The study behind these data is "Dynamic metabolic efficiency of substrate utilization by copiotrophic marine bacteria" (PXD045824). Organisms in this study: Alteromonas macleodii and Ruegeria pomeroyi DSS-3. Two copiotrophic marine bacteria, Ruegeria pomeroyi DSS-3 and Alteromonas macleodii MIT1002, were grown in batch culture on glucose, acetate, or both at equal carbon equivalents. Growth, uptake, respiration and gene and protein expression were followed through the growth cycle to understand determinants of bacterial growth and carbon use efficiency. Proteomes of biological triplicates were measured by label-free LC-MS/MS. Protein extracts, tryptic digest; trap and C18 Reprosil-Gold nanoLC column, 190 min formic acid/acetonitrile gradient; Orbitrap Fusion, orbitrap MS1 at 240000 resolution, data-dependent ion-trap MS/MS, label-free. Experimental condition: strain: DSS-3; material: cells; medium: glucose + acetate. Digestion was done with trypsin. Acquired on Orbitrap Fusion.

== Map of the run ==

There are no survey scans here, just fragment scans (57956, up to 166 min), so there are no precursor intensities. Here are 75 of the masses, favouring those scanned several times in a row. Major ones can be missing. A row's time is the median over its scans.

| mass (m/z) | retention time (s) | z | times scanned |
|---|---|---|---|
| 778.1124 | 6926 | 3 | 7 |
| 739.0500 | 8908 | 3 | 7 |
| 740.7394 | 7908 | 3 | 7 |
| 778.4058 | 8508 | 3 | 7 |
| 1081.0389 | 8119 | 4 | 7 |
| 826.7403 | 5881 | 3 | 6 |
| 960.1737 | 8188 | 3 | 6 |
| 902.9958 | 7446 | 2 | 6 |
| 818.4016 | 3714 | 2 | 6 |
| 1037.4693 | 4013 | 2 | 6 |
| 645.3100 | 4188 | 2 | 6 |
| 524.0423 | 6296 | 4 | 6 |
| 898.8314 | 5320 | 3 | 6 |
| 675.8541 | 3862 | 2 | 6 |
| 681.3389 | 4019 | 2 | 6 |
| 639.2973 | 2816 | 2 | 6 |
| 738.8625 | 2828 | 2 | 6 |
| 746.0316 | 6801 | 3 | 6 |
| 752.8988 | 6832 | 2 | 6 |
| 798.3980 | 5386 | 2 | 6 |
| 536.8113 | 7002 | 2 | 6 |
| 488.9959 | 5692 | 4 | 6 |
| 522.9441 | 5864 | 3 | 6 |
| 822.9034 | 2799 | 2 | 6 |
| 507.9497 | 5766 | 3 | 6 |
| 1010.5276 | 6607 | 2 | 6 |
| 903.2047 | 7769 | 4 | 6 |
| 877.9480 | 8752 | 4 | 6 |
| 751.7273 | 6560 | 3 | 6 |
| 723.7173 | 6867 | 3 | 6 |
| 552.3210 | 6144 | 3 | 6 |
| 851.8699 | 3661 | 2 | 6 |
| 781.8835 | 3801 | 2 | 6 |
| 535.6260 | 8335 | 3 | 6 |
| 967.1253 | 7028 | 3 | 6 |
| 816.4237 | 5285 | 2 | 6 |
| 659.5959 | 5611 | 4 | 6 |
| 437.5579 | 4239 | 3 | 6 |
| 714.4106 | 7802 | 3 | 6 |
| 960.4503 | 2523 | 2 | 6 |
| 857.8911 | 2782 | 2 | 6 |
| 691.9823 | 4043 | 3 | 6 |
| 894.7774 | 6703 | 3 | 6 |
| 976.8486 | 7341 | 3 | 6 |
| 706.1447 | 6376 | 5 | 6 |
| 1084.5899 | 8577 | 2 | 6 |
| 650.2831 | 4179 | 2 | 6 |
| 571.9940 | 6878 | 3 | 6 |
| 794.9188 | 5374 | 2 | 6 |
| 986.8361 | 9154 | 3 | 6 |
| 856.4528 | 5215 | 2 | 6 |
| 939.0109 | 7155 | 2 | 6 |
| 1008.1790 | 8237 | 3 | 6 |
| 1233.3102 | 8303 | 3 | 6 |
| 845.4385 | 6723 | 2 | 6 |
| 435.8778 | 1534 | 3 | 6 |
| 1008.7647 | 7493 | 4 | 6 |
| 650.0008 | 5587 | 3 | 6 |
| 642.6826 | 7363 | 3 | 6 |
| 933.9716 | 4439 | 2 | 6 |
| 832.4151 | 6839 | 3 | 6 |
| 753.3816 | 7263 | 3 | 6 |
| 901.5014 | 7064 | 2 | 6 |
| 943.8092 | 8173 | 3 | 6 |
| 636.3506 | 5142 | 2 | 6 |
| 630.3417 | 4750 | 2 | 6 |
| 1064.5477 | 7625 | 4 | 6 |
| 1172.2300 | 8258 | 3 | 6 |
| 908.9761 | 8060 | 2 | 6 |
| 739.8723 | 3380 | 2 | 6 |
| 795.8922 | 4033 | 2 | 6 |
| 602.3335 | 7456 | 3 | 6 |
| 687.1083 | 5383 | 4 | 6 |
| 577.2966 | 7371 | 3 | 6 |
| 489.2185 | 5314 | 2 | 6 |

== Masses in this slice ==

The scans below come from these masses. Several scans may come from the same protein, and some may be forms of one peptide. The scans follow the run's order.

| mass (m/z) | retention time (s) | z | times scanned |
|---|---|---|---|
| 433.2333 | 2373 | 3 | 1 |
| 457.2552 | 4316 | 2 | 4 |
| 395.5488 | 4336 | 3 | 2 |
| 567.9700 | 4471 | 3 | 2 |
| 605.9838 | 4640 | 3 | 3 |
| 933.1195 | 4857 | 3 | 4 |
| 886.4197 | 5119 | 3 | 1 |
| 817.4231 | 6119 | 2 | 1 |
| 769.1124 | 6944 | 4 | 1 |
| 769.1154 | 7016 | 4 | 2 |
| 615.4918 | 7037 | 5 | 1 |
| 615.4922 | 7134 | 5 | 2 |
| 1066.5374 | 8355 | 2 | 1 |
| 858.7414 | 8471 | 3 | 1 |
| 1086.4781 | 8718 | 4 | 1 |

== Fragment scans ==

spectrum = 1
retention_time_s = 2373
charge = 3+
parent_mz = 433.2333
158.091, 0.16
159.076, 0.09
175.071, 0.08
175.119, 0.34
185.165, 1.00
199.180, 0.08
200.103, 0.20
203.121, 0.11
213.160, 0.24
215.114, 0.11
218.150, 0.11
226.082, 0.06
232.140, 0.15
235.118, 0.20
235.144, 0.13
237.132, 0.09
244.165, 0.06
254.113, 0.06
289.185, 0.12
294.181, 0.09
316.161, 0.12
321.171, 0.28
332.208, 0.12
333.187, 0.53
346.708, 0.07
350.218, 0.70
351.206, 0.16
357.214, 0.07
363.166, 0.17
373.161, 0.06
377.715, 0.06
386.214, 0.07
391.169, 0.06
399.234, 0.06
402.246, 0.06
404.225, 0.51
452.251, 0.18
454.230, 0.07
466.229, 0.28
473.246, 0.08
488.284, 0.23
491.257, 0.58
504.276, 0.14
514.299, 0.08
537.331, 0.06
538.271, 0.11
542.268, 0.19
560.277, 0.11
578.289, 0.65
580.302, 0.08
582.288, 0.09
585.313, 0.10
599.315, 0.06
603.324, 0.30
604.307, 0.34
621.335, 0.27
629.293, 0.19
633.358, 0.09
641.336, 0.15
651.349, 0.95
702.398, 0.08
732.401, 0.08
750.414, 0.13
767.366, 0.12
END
Ions assigned: 158.09 -> y1-NH3, 159.08 -> internal SA, 175.07 -> internal SS, 175.12 -> y1, 185.17 -> a2, 213.16 -> b2, 215.11 -> y2-NH3, 232.14 -> y2, 235.12 -> internal HP, 316.16 -> y3-NH3, 332.21 -> b3-H2O, 333.19 -> y3, 350.22 -> b3, 386.21 -> y4-H2O, 404.23 -> y4, 466.23 -> y10-NH3++, 473.25 -> y5-H2O, 491.26 -> y5, 560.28 -> y6-H2O, 578.29 -> y6, 603.32 -> b6-H2O, 621.34 -> b6, 702.40 -> b7-H2O
Matches: {"LVHPSSVSSATGR": "almost certain"}
Protein: Trk system potassium uptake protein TrkH (trkH-2, Q5LRP3)
Likely co-fragmented peptide: LVAQYAAK (2+), giving 218.15 -> y2, 289.19 -> y3, 452.25 -> y4, 651.35 -> y6, 750.41 -> y7

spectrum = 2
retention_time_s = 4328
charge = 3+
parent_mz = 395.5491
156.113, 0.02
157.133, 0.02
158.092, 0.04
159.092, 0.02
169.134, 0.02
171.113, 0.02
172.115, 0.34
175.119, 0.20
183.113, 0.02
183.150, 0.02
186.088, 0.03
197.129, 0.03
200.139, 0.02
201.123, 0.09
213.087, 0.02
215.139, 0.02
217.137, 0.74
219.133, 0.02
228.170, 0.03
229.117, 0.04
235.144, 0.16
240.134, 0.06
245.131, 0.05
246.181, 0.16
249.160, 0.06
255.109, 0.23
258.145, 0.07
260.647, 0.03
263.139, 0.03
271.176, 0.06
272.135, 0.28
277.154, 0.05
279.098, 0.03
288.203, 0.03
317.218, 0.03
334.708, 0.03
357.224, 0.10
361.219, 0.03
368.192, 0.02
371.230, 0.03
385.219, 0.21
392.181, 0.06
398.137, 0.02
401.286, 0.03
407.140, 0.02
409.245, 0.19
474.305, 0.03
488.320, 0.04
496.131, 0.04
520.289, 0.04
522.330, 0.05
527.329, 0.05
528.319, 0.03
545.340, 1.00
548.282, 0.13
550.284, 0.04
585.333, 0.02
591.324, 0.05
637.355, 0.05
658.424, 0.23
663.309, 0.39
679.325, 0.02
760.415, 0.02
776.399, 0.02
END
Ions assigned: 228.17 -> y2-H2O, 246.18 -> y2, 255.11 -> b2-NH3, 272.14 -> b2, 357.22 -> a3, 368.19 -> b3-NH3, 385.22 -> b3, 392.18 -> internal LYD, 409.25 -> y3, 520.29 -> a4, 522.33 -> y4, 548.28 -> b4, 637.36 -> y5, 663.31 -> b5, 776.40 -> b6
Matches: {"DRLYDIYVK": "almost certain"}
Protein: ATP-dependent Clp protease proteolytic subunit (clpP, Q5LUQ0)

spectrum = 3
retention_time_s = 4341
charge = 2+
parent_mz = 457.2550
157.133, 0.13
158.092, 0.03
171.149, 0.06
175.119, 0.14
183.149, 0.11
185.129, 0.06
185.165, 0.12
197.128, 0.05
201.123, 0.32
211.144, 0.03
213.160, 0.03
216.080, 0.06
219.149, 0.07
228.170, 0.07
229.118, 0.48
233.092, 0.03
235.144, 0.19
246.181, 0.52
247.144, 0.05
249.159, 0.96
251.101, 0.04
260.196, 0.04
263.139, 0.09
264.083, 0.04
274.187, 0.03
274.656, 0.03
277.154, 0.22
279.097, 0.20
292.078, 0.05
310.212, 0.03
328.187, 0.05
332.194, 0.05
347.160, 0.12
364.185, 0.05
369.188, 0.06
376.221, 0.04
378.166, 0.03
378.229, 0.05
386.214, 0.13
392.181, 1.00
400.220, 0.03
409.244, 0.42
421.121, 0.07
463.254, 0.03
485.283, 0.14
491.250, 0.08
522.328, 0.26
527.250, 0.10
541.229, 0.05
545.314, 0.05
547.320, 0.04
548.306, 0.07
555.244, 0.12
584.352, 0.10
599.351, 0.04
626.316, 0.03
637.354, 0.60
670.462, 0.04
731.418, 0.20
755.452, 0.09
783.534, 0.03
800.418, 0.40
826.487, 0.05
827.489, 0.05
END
Against scan 2, the neutral mass is about 271.13 Da lighter. Recurring here: scan 2's y2, y3, y4 and y5. Shifted by that mass: that scan's b4 to 277.15 (b2 here), b5 to 392.18 (b3 here).
Ions assigned: 201.12 -> internal DI-CO, 228.17 -> y2-H2O, 229.12 -> internal DI, 235.14 -> internal YV-CO, 246.18 -> y2, 249.16 -> a2, 251.10 -> internal YD-CO, 263.14 -> internal YV, 277.15 -> b2, 279.10 -> internal YD, 364.19 -> a3, 376.22 -> internal IYV, 392.18 -> b3, 409.24 -> y3, 491.25 -> internal DIYV, 522.33 -> y4, 555.24 -> internal YDIY, 637.35 -> y5, 800.42 -> y6
Matches: {"LYDIYVK": "almost certain"}
Protein: ATP-dependent Clp protease proteolytic subunit (clpP, Q5LUQ0)

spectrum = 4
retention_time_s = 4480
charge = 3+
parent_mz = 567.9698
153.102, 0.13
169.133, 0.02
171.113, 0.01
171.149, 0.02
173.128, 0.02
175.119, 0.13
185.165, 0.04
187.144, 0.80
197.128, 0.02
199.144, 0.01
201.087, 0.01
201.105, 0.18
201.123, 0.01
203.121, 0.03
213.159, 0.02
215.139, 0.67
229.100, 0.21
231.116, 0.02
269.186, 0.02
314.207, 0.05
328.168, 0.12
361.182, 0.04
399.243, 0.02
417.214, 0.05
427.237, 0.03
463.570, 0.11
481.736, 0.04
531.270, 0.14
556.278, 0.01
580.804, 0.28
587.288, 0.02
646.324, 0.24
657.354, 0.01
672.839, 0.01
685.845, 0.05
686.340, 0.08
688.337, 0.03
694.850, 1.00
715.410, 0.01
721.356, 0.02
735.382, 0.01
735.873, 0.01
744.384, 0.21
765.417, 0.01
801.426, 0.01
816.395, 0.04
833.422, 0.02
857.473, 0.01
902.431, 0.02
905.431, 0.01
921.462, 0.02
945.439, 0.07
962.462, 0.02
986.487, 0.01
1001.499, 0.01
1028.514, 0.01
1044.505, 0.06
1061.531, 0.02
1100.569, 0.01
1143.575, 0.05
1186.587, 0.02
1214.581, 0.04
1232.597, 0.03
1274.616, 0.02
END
Ions assigned: 171.15 -> internal VV-CO, 175.12 -> y1, 185.17 -> internal LV-CO, 187.14 -> a2, 197.13 -> b2-H2O, 199.14 -> internal VV, 201.11 -> internal PM-CO, 203.12 -> internal MV-CO, 213.16 -> internal LV, 215.14 -> b2, 229.10 -> internal PM, 231.12 -> internal MV, 314.21 -> b3, 328.17 -> internal VPM, 361.18 -> y3, 417.21 -> y7++, 427.24 -> internal VPMV, 463.57 -> y12+++, 481.74 -> y8++, 531.27 -> y9++, 556.28 -> internal PMVVE, 580.80 -> y10++, 587.29 -> y5-NH3, 646.32 -> y11++, 685.85 -> y12-H2O++, 686.34 -> y12-NH3++, 688.34 -> y6-NH3, 694.85 -> y12++, 735.38 -> y13-H2O++, 735.87 -> y13-NH3++, 744.38 -> y13++, 816.40 -> y7-NH3, 833.42 -> y7, 945.44 -> y8-NH3, 962.46 -> y8, 1044.51 -> y9-NH3, 1061.53 -> y9, 1143.58 -> y10-NH3, 1274.62 -> y11-NH3
Matches: {"TLVPMVVEQTSRGER": "almost certain"}
Protein: ATP-dependent Clp protease proteolytic subunit (clpP, Q5LUQ0)

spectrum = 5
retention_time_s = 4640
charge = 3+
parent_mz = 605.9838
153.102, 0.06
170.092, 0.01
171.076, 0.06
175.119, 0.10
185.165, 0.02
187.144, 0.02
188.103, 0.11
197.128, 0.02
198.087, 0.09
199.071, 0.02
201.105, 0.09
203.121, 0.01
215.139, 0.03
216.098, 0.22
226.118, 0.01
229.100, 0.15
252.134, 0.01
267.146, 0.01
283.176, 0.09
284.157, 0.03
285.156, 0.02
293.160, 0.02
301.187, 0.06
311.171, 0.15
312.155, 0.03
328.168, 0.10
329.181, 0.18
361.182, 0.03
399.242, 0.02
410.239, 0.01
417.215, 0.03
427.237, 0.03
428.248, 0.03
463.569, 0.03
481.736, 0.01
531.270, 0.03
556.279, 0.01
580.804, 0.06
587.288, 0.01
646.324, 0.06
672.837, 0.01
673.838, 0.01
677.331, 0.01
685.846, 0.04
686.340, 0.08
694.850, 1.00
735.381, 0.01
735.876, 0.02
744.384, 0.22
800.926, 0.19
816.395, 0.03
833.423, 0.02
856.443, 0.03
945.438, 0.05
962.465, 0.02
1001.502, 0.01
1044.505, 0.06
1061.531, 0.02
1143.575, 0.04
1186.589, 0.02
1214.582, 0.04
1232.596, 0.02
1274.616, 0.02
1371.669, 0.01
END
Against scan 4, this peptide measures about 114.04 Da heavier. Shared peaks include scan 4's y8, y8++, y9, y9++, y10++, y11++, y12++ and y13++. Moved by the same mass: scan 4's b2 to 329.18 (b3 here), b3 to 428.25 (b4 here).
Ions assigned: 175.12 -> y1, 187.14 -> internal TL-CO, 188.10 -> a2, 197.13 -> internal VP, 198.09 -> b2-H2O, 199.07 -> b2-NH3, 201.11 -> internal PM-CO, 215.14 -> internal TL, 216.10 -> b2, 229.10 -> internal PM, 301.19 -> a3, 311.17 -> b3-H2O, 312.16 -> b3-NH3, 328.17 -> internal VPM, 329.18 -> b3, 361.18 -> y3, 410.24 -> b4-H2O, 417.22 -> y7++, 427.24 -> internal VPMV, 428.25 -> b4, 481.74 -> y8++, 531.27 -> y9++, 556.28 -> internal PMVVE, 580.80 -> y10++, 587.29 -> y5-NH3, 646.32 -> y11++, 685.85 -> y12-H2O++, 686.34 -> y12-NH3++, 694.85 -> y12++, 735.38 -> y13-H2O++, 735.88 -> y13-NH3++, 744.38 -> y13++, 800.93 -> y14++, 816.40 -> y7-NH3, 833.42 -> y7, 945.44 -> y8-NH3, 962.47 -> y8, 1044.51 -> y9-NH3, 1061.53 -> y9, 1143.58 -> y10-NH3, 1274.62 -> y11-NH3, 1371.67 -> y12-NH3
Matches: {"NTLVPMVVEQTSRGER": "almost certain"}
Protein: ATP-dependent Clp protease proteolytic subunit (clpP, Q5LUQ0)

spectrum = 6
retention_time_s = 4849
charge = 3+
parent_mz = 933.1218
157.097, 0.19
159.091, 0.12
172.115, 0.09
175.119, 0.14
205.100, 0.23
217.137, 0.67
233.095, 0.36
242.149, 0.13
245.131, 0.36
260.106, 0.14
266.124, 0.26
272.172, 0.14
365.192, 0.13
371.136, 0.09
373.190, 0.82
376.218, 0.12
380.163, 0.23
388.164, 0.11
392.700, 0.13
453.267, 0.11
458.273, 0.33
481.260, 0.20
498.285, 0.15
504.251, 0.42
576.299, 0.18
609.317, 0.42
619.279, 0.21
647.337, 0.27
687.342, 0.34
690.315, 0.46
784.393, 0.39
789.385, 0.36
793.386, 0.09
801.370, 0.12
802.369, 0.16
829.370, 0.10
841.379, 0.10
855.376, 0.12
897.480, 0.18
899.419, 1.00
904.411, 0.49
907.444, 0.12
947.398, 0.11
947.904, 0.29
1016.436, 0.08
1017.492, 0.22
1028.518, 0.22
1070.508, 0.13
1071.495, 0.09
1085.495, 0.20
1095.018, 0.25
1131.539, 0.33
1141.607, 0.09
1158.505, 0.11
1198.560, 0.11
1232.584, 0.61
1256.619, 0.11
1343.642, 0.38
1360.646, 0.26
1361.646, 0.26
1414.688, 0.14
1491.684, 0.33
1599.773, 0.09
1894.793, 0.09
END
Ions assigned: 217.14 -> a2, 245.13 -> b2, 365.19 -> internal VHQ, 376.22 -> y3, 392.70 -> y7++, 453.27 -> a4, 481.26 -> b4, 576.30 -> y5, 609.32 -> b5, 647.34 -> y6, 784.39 -> y7, 897.48 -> y8, 907.44 -> b9, 1028.52 -> y9, 1070.51 -> b10, 1095.02 -> y21++, 1141.61 -> y10, 1198.56 -> b11, 1256.62 -> y11, 1414.69 -> y13, 1599.77 -> y15
Matches: {"IMVHQPSGGYQGQASDIMIHAAETQK": "almost certain"}
Protein: ATP-dependent Clp protease proteolytic subunit (clpP, Q5LUQ0)
Likely co-fragmented peptide: TMFVGVQHPGEEGDSHWPDGGDSVPR (3+), giving 175.12 -> y1, 233.10 -> b2, 272.17 -> y2, 380.16 -> b3, 458.27 -> y4, 687.34 -> y7, 802.37 -> y8, 899.42 -> y9, 1085.50 -> y10

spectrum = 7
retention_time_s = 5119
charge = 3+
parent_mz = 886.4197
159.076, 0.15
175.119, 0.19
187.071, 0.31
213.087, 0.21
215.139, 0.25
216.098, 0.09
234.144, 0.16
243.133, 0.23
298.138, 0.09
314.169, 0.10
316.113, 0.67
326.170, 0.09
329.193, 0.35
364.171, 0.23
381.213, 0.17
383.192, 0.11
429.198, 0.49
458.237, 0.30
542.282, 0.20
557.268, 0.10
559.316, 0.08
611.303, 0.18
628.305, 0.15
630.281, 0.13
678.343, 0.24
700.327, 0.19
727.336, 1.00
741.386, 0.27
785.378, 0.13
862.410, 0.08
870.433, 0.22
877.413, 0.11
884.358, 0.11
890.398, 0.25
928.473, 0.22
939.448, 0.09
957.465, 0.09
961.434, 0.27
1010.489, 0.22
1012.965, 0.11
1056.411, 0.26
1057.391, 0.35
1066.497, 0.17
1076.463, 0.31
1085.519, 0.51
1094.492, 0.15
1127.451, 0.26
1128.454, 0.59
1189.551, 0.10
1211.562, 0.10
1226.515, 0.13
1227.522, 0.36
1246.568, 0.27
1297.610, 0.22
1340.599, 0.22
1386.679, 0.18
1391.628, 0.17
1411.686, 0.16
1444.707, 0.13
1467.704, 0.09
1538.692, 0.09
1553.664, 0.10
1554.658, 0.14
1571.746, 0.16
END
Ions assigned: -
Matches: unassigned

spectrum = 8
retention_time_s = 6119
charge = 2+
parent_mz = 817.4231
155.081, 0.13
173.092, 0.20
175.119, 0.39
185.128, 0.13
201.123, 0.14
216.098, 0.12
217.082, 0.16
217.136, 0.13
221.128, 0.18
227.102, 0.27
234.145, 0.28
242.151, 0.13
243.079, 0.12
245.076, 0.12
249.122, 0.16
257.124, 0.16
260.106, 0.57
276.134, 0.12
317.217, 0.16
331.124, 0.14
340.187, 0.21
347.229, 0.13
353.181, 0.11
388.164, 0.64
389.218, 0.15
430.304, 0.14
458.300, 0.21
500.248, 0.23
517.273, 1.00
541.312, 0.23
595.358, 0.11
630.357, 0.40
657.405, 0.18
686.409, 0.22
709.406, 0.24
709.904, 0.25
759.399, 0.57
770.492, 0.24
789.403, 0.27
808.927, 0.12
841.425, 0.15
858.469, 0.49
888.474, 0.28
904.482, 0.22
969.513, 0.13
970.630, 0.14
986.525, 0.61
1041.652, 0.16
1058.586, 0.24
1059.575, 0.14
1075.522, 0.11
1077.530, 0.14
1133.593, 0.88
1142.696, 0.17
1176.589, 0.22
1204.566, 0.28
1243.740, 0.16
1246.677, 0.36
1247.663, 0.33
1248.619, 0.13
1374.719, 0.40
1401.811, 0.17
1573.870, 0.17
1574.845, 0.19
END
Ions assigned: 175.12 -> y1, 242.15 -> internal QL, 243.08 -> b2-NH3, 257.12 -> internal QQ, 260.11 -> b2, 276.13 -> internal FQ, 340.19 -> internal EIP, 388.16 -> b3, 389.22 -> internal QLF, 500.25 -> y5-NH3, 517.27 -> y5, 630.36 -> y6, 759.40 -> y7, 858.47 -> y8, 986.53 -> y9, 1133.59 -> y10, 1246.68 -> y11
Matches: {"MQQLFQVEIPSASR": "almost certain"}
Protein: Glycine betaine/proline ABC transporter, permease protein (SPO1133, Q5LUC1)
Likely co-fragmented peptide: RPIIDMDAYELGLK (2+), giving 317.22 -> y3, 430.30 -> y4, 595.36 -> b5, 841.43 -> b7, 1075.52 -> b9, 1204.57 -> b10

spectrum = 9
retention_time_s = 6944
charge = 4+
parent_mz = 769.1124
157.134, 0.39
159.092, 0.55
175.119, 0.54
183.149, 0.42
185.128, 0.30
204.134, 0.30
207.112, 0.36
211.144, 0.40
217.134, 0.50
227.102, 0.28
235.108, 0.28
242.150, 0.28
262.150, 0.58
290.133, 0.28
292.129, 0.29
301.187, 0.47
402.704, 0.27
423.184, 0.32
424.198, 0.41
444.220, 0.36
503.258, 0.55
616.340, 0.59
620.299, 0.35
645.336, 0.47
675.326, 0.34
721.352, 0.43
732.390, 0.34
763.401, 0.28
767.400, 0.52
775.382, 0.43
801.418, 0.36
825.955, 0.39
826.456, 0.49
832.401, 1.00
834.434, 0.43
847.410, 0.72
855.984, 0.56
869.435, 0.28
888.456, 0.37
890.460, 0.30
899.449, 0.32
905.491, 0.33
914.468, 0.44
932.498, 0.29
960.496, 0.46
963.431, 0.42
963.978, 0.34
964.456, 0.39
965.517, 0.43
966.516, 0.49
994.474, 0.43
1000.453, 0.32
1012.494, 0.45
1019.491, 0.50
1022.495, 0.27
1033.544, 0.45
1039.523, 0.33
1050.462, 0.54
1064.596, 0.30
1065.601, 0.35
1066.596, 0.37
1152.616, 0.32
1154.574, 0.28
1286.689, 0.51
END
Ions assigned: 157.13 -> a2, 159.09 -> immonium W, 175.12 -> y1, 185.13 -> b2, 262.15 -> y2, 444.22 -> internal KEW, 675.33 -> y17+++, 732.39 -> y6, 832.40 -> b7, 847.41 -> y7, 899.45 -> y15++, 960.50 -> y8, 963.43 -> b8, 963.98 -> y16++, 1012.49 -> y17++, 1050.46 -> b9, 1154.57 -> y10
Matches: {"ALDRDNFMSPEEAKEWGHIDEIVESR": "highly likely"}
Protein: ATP-dependent Clp protease proteolytic subunit (clpP, Q5LUQ0)

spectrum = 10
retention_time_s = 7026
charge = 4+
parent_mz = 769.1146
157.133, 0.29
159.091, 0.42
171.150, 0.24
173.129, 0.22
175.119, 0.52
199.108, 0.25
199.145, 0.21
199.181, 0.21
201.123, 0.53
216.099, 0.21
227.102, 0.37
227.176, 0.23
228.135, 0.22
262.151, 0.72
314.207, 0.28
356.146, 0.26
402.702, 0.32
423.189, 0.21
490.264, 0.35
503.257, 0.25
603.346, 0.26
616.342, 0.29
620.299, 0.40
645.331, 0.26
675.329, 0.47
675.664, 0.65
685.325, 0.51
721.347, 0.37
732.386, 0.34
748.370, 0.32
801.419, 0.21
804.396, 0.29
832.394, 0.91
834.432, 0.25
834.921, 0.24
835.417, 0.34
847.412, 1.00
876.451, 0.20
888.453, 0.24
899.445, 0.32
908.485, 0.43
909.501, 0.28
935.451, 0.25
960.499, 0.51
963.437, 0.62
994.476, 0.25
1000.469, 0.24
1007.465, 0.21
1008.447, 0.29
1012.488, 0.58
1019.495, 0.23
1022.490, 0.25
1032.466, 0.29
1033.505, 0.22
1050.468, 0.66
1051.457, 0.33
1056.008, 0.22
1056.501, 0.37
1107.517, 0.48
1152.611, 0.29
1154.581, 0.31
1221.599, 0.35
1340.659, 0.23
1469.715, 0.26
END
Same precursor as scan 9. Recurring here: that scan's y2, y6, y7, y8, y10, y15++, y17++ and y17+++.
Ions assigned: 157.13 -> a2, 159.09 -> immonium W, 175.12 -> y1, 199.11 -> internal PE-CO, 227.10 -> internal PE, 262.15 -> y2, 356.15 -> internal PEE, 490.26 -> y4, 603.35 -> y5, 675.33 -> y17+++, 675.66 -> y17+++ 13C, 685.33 -> b6, 732.39 -> y6, 804.40 -> a7, 832.39 -> b7, 834.92 -> y14++, 835.42 -> y14++ 13C, 847.41 -> y7, 899.45 -> y15++, 960.50 -> y8, 963.44 -> b8, 1012.49 -> y17++, 1032.47 -> b9-H2O, 1050.47 -> b9, 1056.01 -> y18++, 1056.50 -> y18++ 13C, 1154.58 -> y10, 1340.66 -> y11, 1469.72 -> y12
Matches: {"ALDRDNFMSPEEAKEWGHIDEIVESR": "almost certain"}
Protein: ATP-dependent Clp protease proteolytic subunit (clpP, Q5LUQ0)

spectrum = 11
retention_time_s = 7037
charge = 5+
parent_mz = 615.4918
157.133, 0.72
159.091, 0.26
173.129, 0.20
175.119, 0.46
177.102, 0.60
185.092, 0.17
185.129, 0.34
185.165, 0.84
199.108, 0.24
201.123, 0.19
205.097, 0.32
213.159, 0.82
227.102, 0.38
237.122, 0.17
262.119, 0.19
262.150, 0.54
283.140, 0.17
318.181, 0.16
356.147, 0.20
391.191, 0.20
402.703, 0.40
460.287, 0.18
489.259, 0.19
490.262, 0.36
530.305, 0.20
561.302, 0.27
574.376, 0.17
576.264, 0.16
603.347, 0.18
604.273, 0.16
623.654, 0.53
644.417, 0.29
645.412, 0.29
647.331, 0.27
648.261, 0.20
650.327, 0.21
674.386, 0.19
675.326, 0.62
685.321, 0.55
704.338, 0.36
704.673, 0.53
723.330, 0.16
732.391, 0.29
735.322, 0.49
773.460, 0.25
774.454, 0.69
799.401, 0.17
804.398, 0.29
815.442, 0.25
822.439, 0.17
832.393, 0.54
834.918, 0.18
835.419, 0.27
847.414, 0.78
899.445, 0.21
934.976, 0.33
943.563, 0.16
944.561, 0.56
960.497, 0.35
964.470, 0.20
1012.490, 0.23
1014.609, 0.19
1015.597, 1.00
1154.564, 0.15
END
The same neutral mass as scan 9, in a different charge state, but 2 min later. Shared peaks include that scan's y2, y6, y7, y8, y10, y15++, y17++ and y17+++.
Ions assigned: 157.13 -> a2, 159.09 -> immonium W, 175.12 -> y1, 185.13 -> b2, 237.12 -> y4-NH3++, 262.15 -> y2, 356.15 -> internal PEE, 391.19 -> y3, 490.26 -> y4, 603.35 -> y5, 675.33 -> y17+++, 685.32 -> b6, 704.34 -> y18+++, 704.67 -> y18+++ 13C, 732.39 -> y6, 799.40 -> y13++, 804.40 -> a7, 832.39 -> b7, 834.92 -> y14++, 835.42 -> y14++ 13C, 847.41 -> y7, 899.45 -> y15++, 960.50 -> y8, 1012.49 -> y17++, 1154.56 -> y10
Matches: {"ALDRDNFMSPEEAKEWGHIDEIVESR": "almost certain"}
Protein: ATP-dependent Clp protease proteolytic subunit (clpP, Q5LUQ0)

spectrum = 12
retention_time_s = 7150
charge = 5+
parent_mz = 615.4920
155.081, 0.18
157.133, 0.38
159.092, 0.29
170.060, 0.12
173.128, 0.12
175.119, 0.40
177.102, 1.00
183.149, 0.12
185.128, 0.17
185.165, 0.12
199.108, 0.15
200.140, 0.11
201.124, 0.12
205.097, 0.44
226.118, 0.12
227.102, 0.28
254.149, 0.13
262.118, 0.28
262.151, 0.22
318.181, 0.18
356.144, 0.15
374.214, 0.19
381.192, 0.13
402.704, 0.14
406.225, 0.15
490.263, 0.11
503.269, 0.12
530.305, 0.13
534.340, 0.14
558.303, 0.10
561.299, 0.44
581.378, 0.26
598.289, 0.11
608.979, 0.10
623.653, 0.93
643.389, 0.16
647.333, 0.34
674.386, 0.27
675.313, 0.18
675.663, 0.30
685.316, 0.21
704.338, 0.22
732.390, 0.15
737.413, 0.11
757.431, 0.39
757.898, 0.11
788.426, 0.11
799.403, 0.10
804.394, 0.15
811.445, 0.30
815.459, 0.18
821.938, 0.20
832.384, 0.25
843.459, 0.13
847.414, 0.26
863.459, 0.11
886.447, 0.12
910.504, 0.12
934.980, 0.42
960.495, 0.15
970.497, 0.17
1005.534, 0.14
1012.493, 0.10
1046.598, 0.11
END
Same precursor as scan 11, but 2 min later. The peaks in common include scan 11's y2, y4, y6, y7, y8, y13++, y17++ and y18+++.
Ions assigned: 157.13 -> a2, 159.09 -> immonium W, 175.12 -> y1, 185.13 -> b2, 262.15 -> y2, 356.14 -> internal PEE, 490.26 -> y4, 685.32 -> b6, 704.34 -> y18+++, 732.39 -> y6, 799.40 -> y13++, 804.39 -> a7, 832.38 -> b7, 847.41 -> y7, 960.50 -> y8, 1012.49 -> y17++
Matches: {"ALDRDNFMSPEEAKEWGHIDEIVESR": "highly likely"}
Protein: ATP-dependent Clp protease proteolytic subunit (clpP, Q5LUQ0)
Likely co-fragmented peptide: GFGFIAPEEGGKDVFVHISAVER (4+), giving 205.10 -> b2, 262.12 -> b3, 561.30 -> y5, 674.39 -> y6, 811.45 -> y7, 910.50 -> y8

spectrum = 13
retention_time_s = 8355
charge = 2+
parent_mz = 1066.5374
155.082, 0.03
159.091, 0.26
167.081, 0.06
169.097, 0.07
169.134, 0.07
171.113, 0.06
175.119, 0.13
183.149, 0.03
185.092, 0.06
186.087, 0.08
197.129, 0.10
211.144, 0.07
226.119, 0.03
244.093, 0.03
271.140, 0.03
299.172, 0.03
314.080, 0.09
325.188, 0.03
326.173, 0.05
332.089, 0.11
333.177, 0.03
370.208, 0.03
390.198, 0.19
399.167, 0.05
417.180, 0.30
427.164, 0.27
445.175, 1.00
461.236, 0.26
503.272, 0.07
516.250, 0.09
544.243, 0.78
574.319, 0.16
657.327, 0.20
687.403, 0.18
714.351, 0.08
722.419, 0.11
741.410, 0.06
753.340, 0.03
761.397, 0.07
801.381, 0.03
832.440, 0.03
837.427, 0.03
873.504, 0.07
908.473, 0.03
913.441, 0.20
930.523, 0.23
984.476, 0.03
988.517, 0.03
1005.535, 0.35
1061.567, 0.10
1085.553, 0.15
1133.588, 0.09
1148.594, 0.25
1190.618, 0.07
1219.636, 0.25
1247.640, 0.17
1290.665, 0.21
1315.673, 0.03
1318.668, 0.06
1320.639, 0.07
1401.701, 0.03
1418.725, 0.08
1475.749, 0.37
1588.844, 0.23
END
Ions assigned: 171.11 -> internal IG, 186.09 -> internal GQ, 244.09 -> internal GGE, 271.14 -> internal QAA, 299.17 -> internal IGQ, 314.08 -> b3-H2O, 332.09 -> b3, 333.18 -> y3, 370.21 -> internal IGQA, 390.20 -> y4, 417.18 -> a4, 427.16 -> b4-H2O, 445.18 -> b4, 461.24 -> y5, 516.25 -> a5, 544.24 -> b5, 574.32 -> y6, 657.33 -> b6, 687.40 -> y7, 714.35 -> b7, 873.50 -> y9, 913.44 -> b9, 930.52 -> y10, 984.48 -> b10, 1061.57 -> y11, 1148.59 -> y12, 1219.64 -> y13, 1290.67 -> y14, 1401.70 -> y15-NH3, 1418.73 -> y15, 1475.75 -> y16, 1588.84 -> y17
Matches: {"C[+39.9949]STLVIGQAASMGSVLLAGGEK": "more likely than not"}
Protein: ATP-dependent Clp protease proteolytic subunit (clpP, Q5LUQ0), if the peptide is right

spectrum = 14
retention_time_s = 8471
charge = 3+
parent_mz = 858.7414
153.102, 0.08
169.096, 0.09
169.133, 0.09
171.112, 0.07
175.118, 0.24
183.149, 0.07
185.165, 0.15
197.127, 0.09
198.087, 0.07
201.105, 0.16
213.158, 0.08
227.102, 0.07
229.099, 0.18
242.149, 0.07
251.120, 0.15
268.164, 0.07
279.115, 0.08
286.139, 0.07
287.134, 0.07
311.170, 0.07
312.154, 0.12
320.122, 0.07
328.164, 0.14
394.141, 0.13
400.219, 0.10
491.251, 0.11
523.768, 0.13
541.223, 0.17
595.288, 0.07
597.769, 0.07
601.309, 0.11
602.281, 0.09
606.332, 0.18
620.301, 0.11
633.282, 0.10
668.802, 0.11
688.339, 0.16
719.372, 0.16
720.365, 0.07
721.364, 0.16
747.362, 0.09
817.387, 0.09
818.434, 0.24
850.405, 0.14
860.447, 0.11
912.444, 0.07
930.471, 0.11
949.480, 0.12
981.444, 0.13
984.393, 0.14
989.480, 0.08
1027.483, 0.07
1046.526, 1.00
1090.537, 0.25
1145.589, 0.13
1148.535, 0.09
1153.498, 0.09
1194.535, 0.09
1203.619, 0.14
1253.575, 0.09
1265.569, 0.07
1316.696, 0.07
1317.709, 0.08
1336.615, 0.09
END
Ions assigned: 175.12 -> y1, 251.12 -> a2, 279.12 -> b2, 312.15 -> internal DPV, 394.14 -> b3, 491.25 -> y4, 523.77 -> y9++, 602.28 -> y5-H2O, 620.30 -> y5, 719.37 -> y6, 818.43 -> y7, 949.48 -> y8, 1046.53 -> y9, 1090.54 -> y19++, 1145.59 -> y10
Matches: {"MFDPVDTYMNTLVPMVVEQTSR as its M+1 isotope": "highly likely"}
Protein: ATP-dependent Clp protease proteolytic subunit (clpP, Q5LUQ0)

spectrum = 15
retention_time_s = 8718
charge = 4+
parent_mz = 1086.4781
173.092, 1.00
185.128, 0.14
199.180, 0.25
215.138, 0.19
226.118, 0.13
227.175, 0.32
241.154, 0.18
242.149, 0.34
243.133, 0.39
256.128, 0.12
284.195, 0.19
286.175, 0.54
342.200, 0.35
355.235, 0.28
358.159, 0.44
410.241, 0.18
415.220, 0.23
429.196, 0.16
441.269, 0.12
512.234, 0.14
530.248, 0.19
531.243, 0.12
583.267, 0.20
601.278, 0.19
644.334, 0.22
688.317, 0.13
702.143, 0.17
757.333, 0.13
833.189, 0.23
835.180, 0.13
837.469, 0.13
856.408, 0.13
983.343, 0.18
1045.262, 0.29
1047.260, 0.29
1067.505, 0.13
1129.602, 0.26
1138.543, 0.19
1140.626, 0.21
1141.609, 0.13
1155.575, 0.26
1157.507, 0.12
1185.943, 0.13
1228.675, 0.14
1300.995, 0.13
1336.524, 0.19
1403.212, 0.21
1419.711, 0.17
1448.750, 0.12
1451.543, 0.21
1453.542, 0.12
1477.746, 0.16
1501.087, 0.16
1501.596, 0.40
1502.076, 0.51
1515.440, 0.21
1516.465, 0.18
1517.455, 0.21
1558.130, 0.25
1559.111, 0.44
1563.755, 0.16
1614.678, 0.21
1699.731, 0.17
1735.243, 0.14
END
Ions assigned: -
Matches: unassigned

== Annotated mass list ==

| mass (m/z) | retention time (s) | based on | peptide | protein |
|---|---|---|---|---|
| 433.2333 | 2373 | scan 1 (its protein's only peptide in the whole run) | LVHPSSVSSATGR | trkH-2 (rests on one peptide) |
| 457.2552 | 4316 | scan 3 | LYDIYVK | clpP |
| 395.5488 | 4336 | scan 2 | DRLYDIYVK | clpP |
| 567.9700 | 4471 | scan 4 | TLVPMVVEQTSRGER | clpP |
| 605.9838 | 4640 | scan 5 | NTLVPMVVEQTSRGER | clpP |
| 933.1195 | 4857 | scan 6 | IMVHQPSGGYQGQASDIMIHAAETQK | clpP |
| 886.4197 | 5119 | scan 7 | not assigned | - |
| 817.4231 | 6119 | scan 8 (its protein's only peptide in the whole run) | MQQLFQVEIPSASR | Glycine betaine/proline ABC transporter, permease protein (Q5LUC1) (rests on one peptide) |
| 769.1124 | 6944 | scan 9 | ALDRDNFMSPEEAKEWGHIDEIVESR | clpP |
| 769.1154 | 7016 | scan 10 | ALDRDNFMSPEEAKEWGHIDEIVESR | clpP |
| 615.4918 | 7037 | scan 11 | ALDRDNFMSPEEAKEWGHIDEIVESR | clpP |
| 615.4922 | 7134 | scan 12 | ALDRDNFMSPEEAKEWGHIDEIVESR | clpP |
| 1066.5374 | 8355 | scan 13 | C[+39.9949]STLVIGQAASMGSVLLAGGEK (uncertain) | clpP, if the peptide is right |
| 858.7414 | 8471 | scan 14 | MFDPVDTYMNTLVPMVVEQTSR as its M+1 isotope | clpP |
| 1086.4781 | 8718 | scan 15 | not assigned | - |

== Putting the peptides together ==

- Scans 2, 3, 4, 5, 6, 9, 10, 11, 12 and 14: 7 peptides of ATP-dependent Clp protease proteolytic subunit (clpP, Q5LUQ0). These scans cover residues 1-25, 129-154, 157-165 and 177-202 of its 209 residues. Scan 13 may belong here too.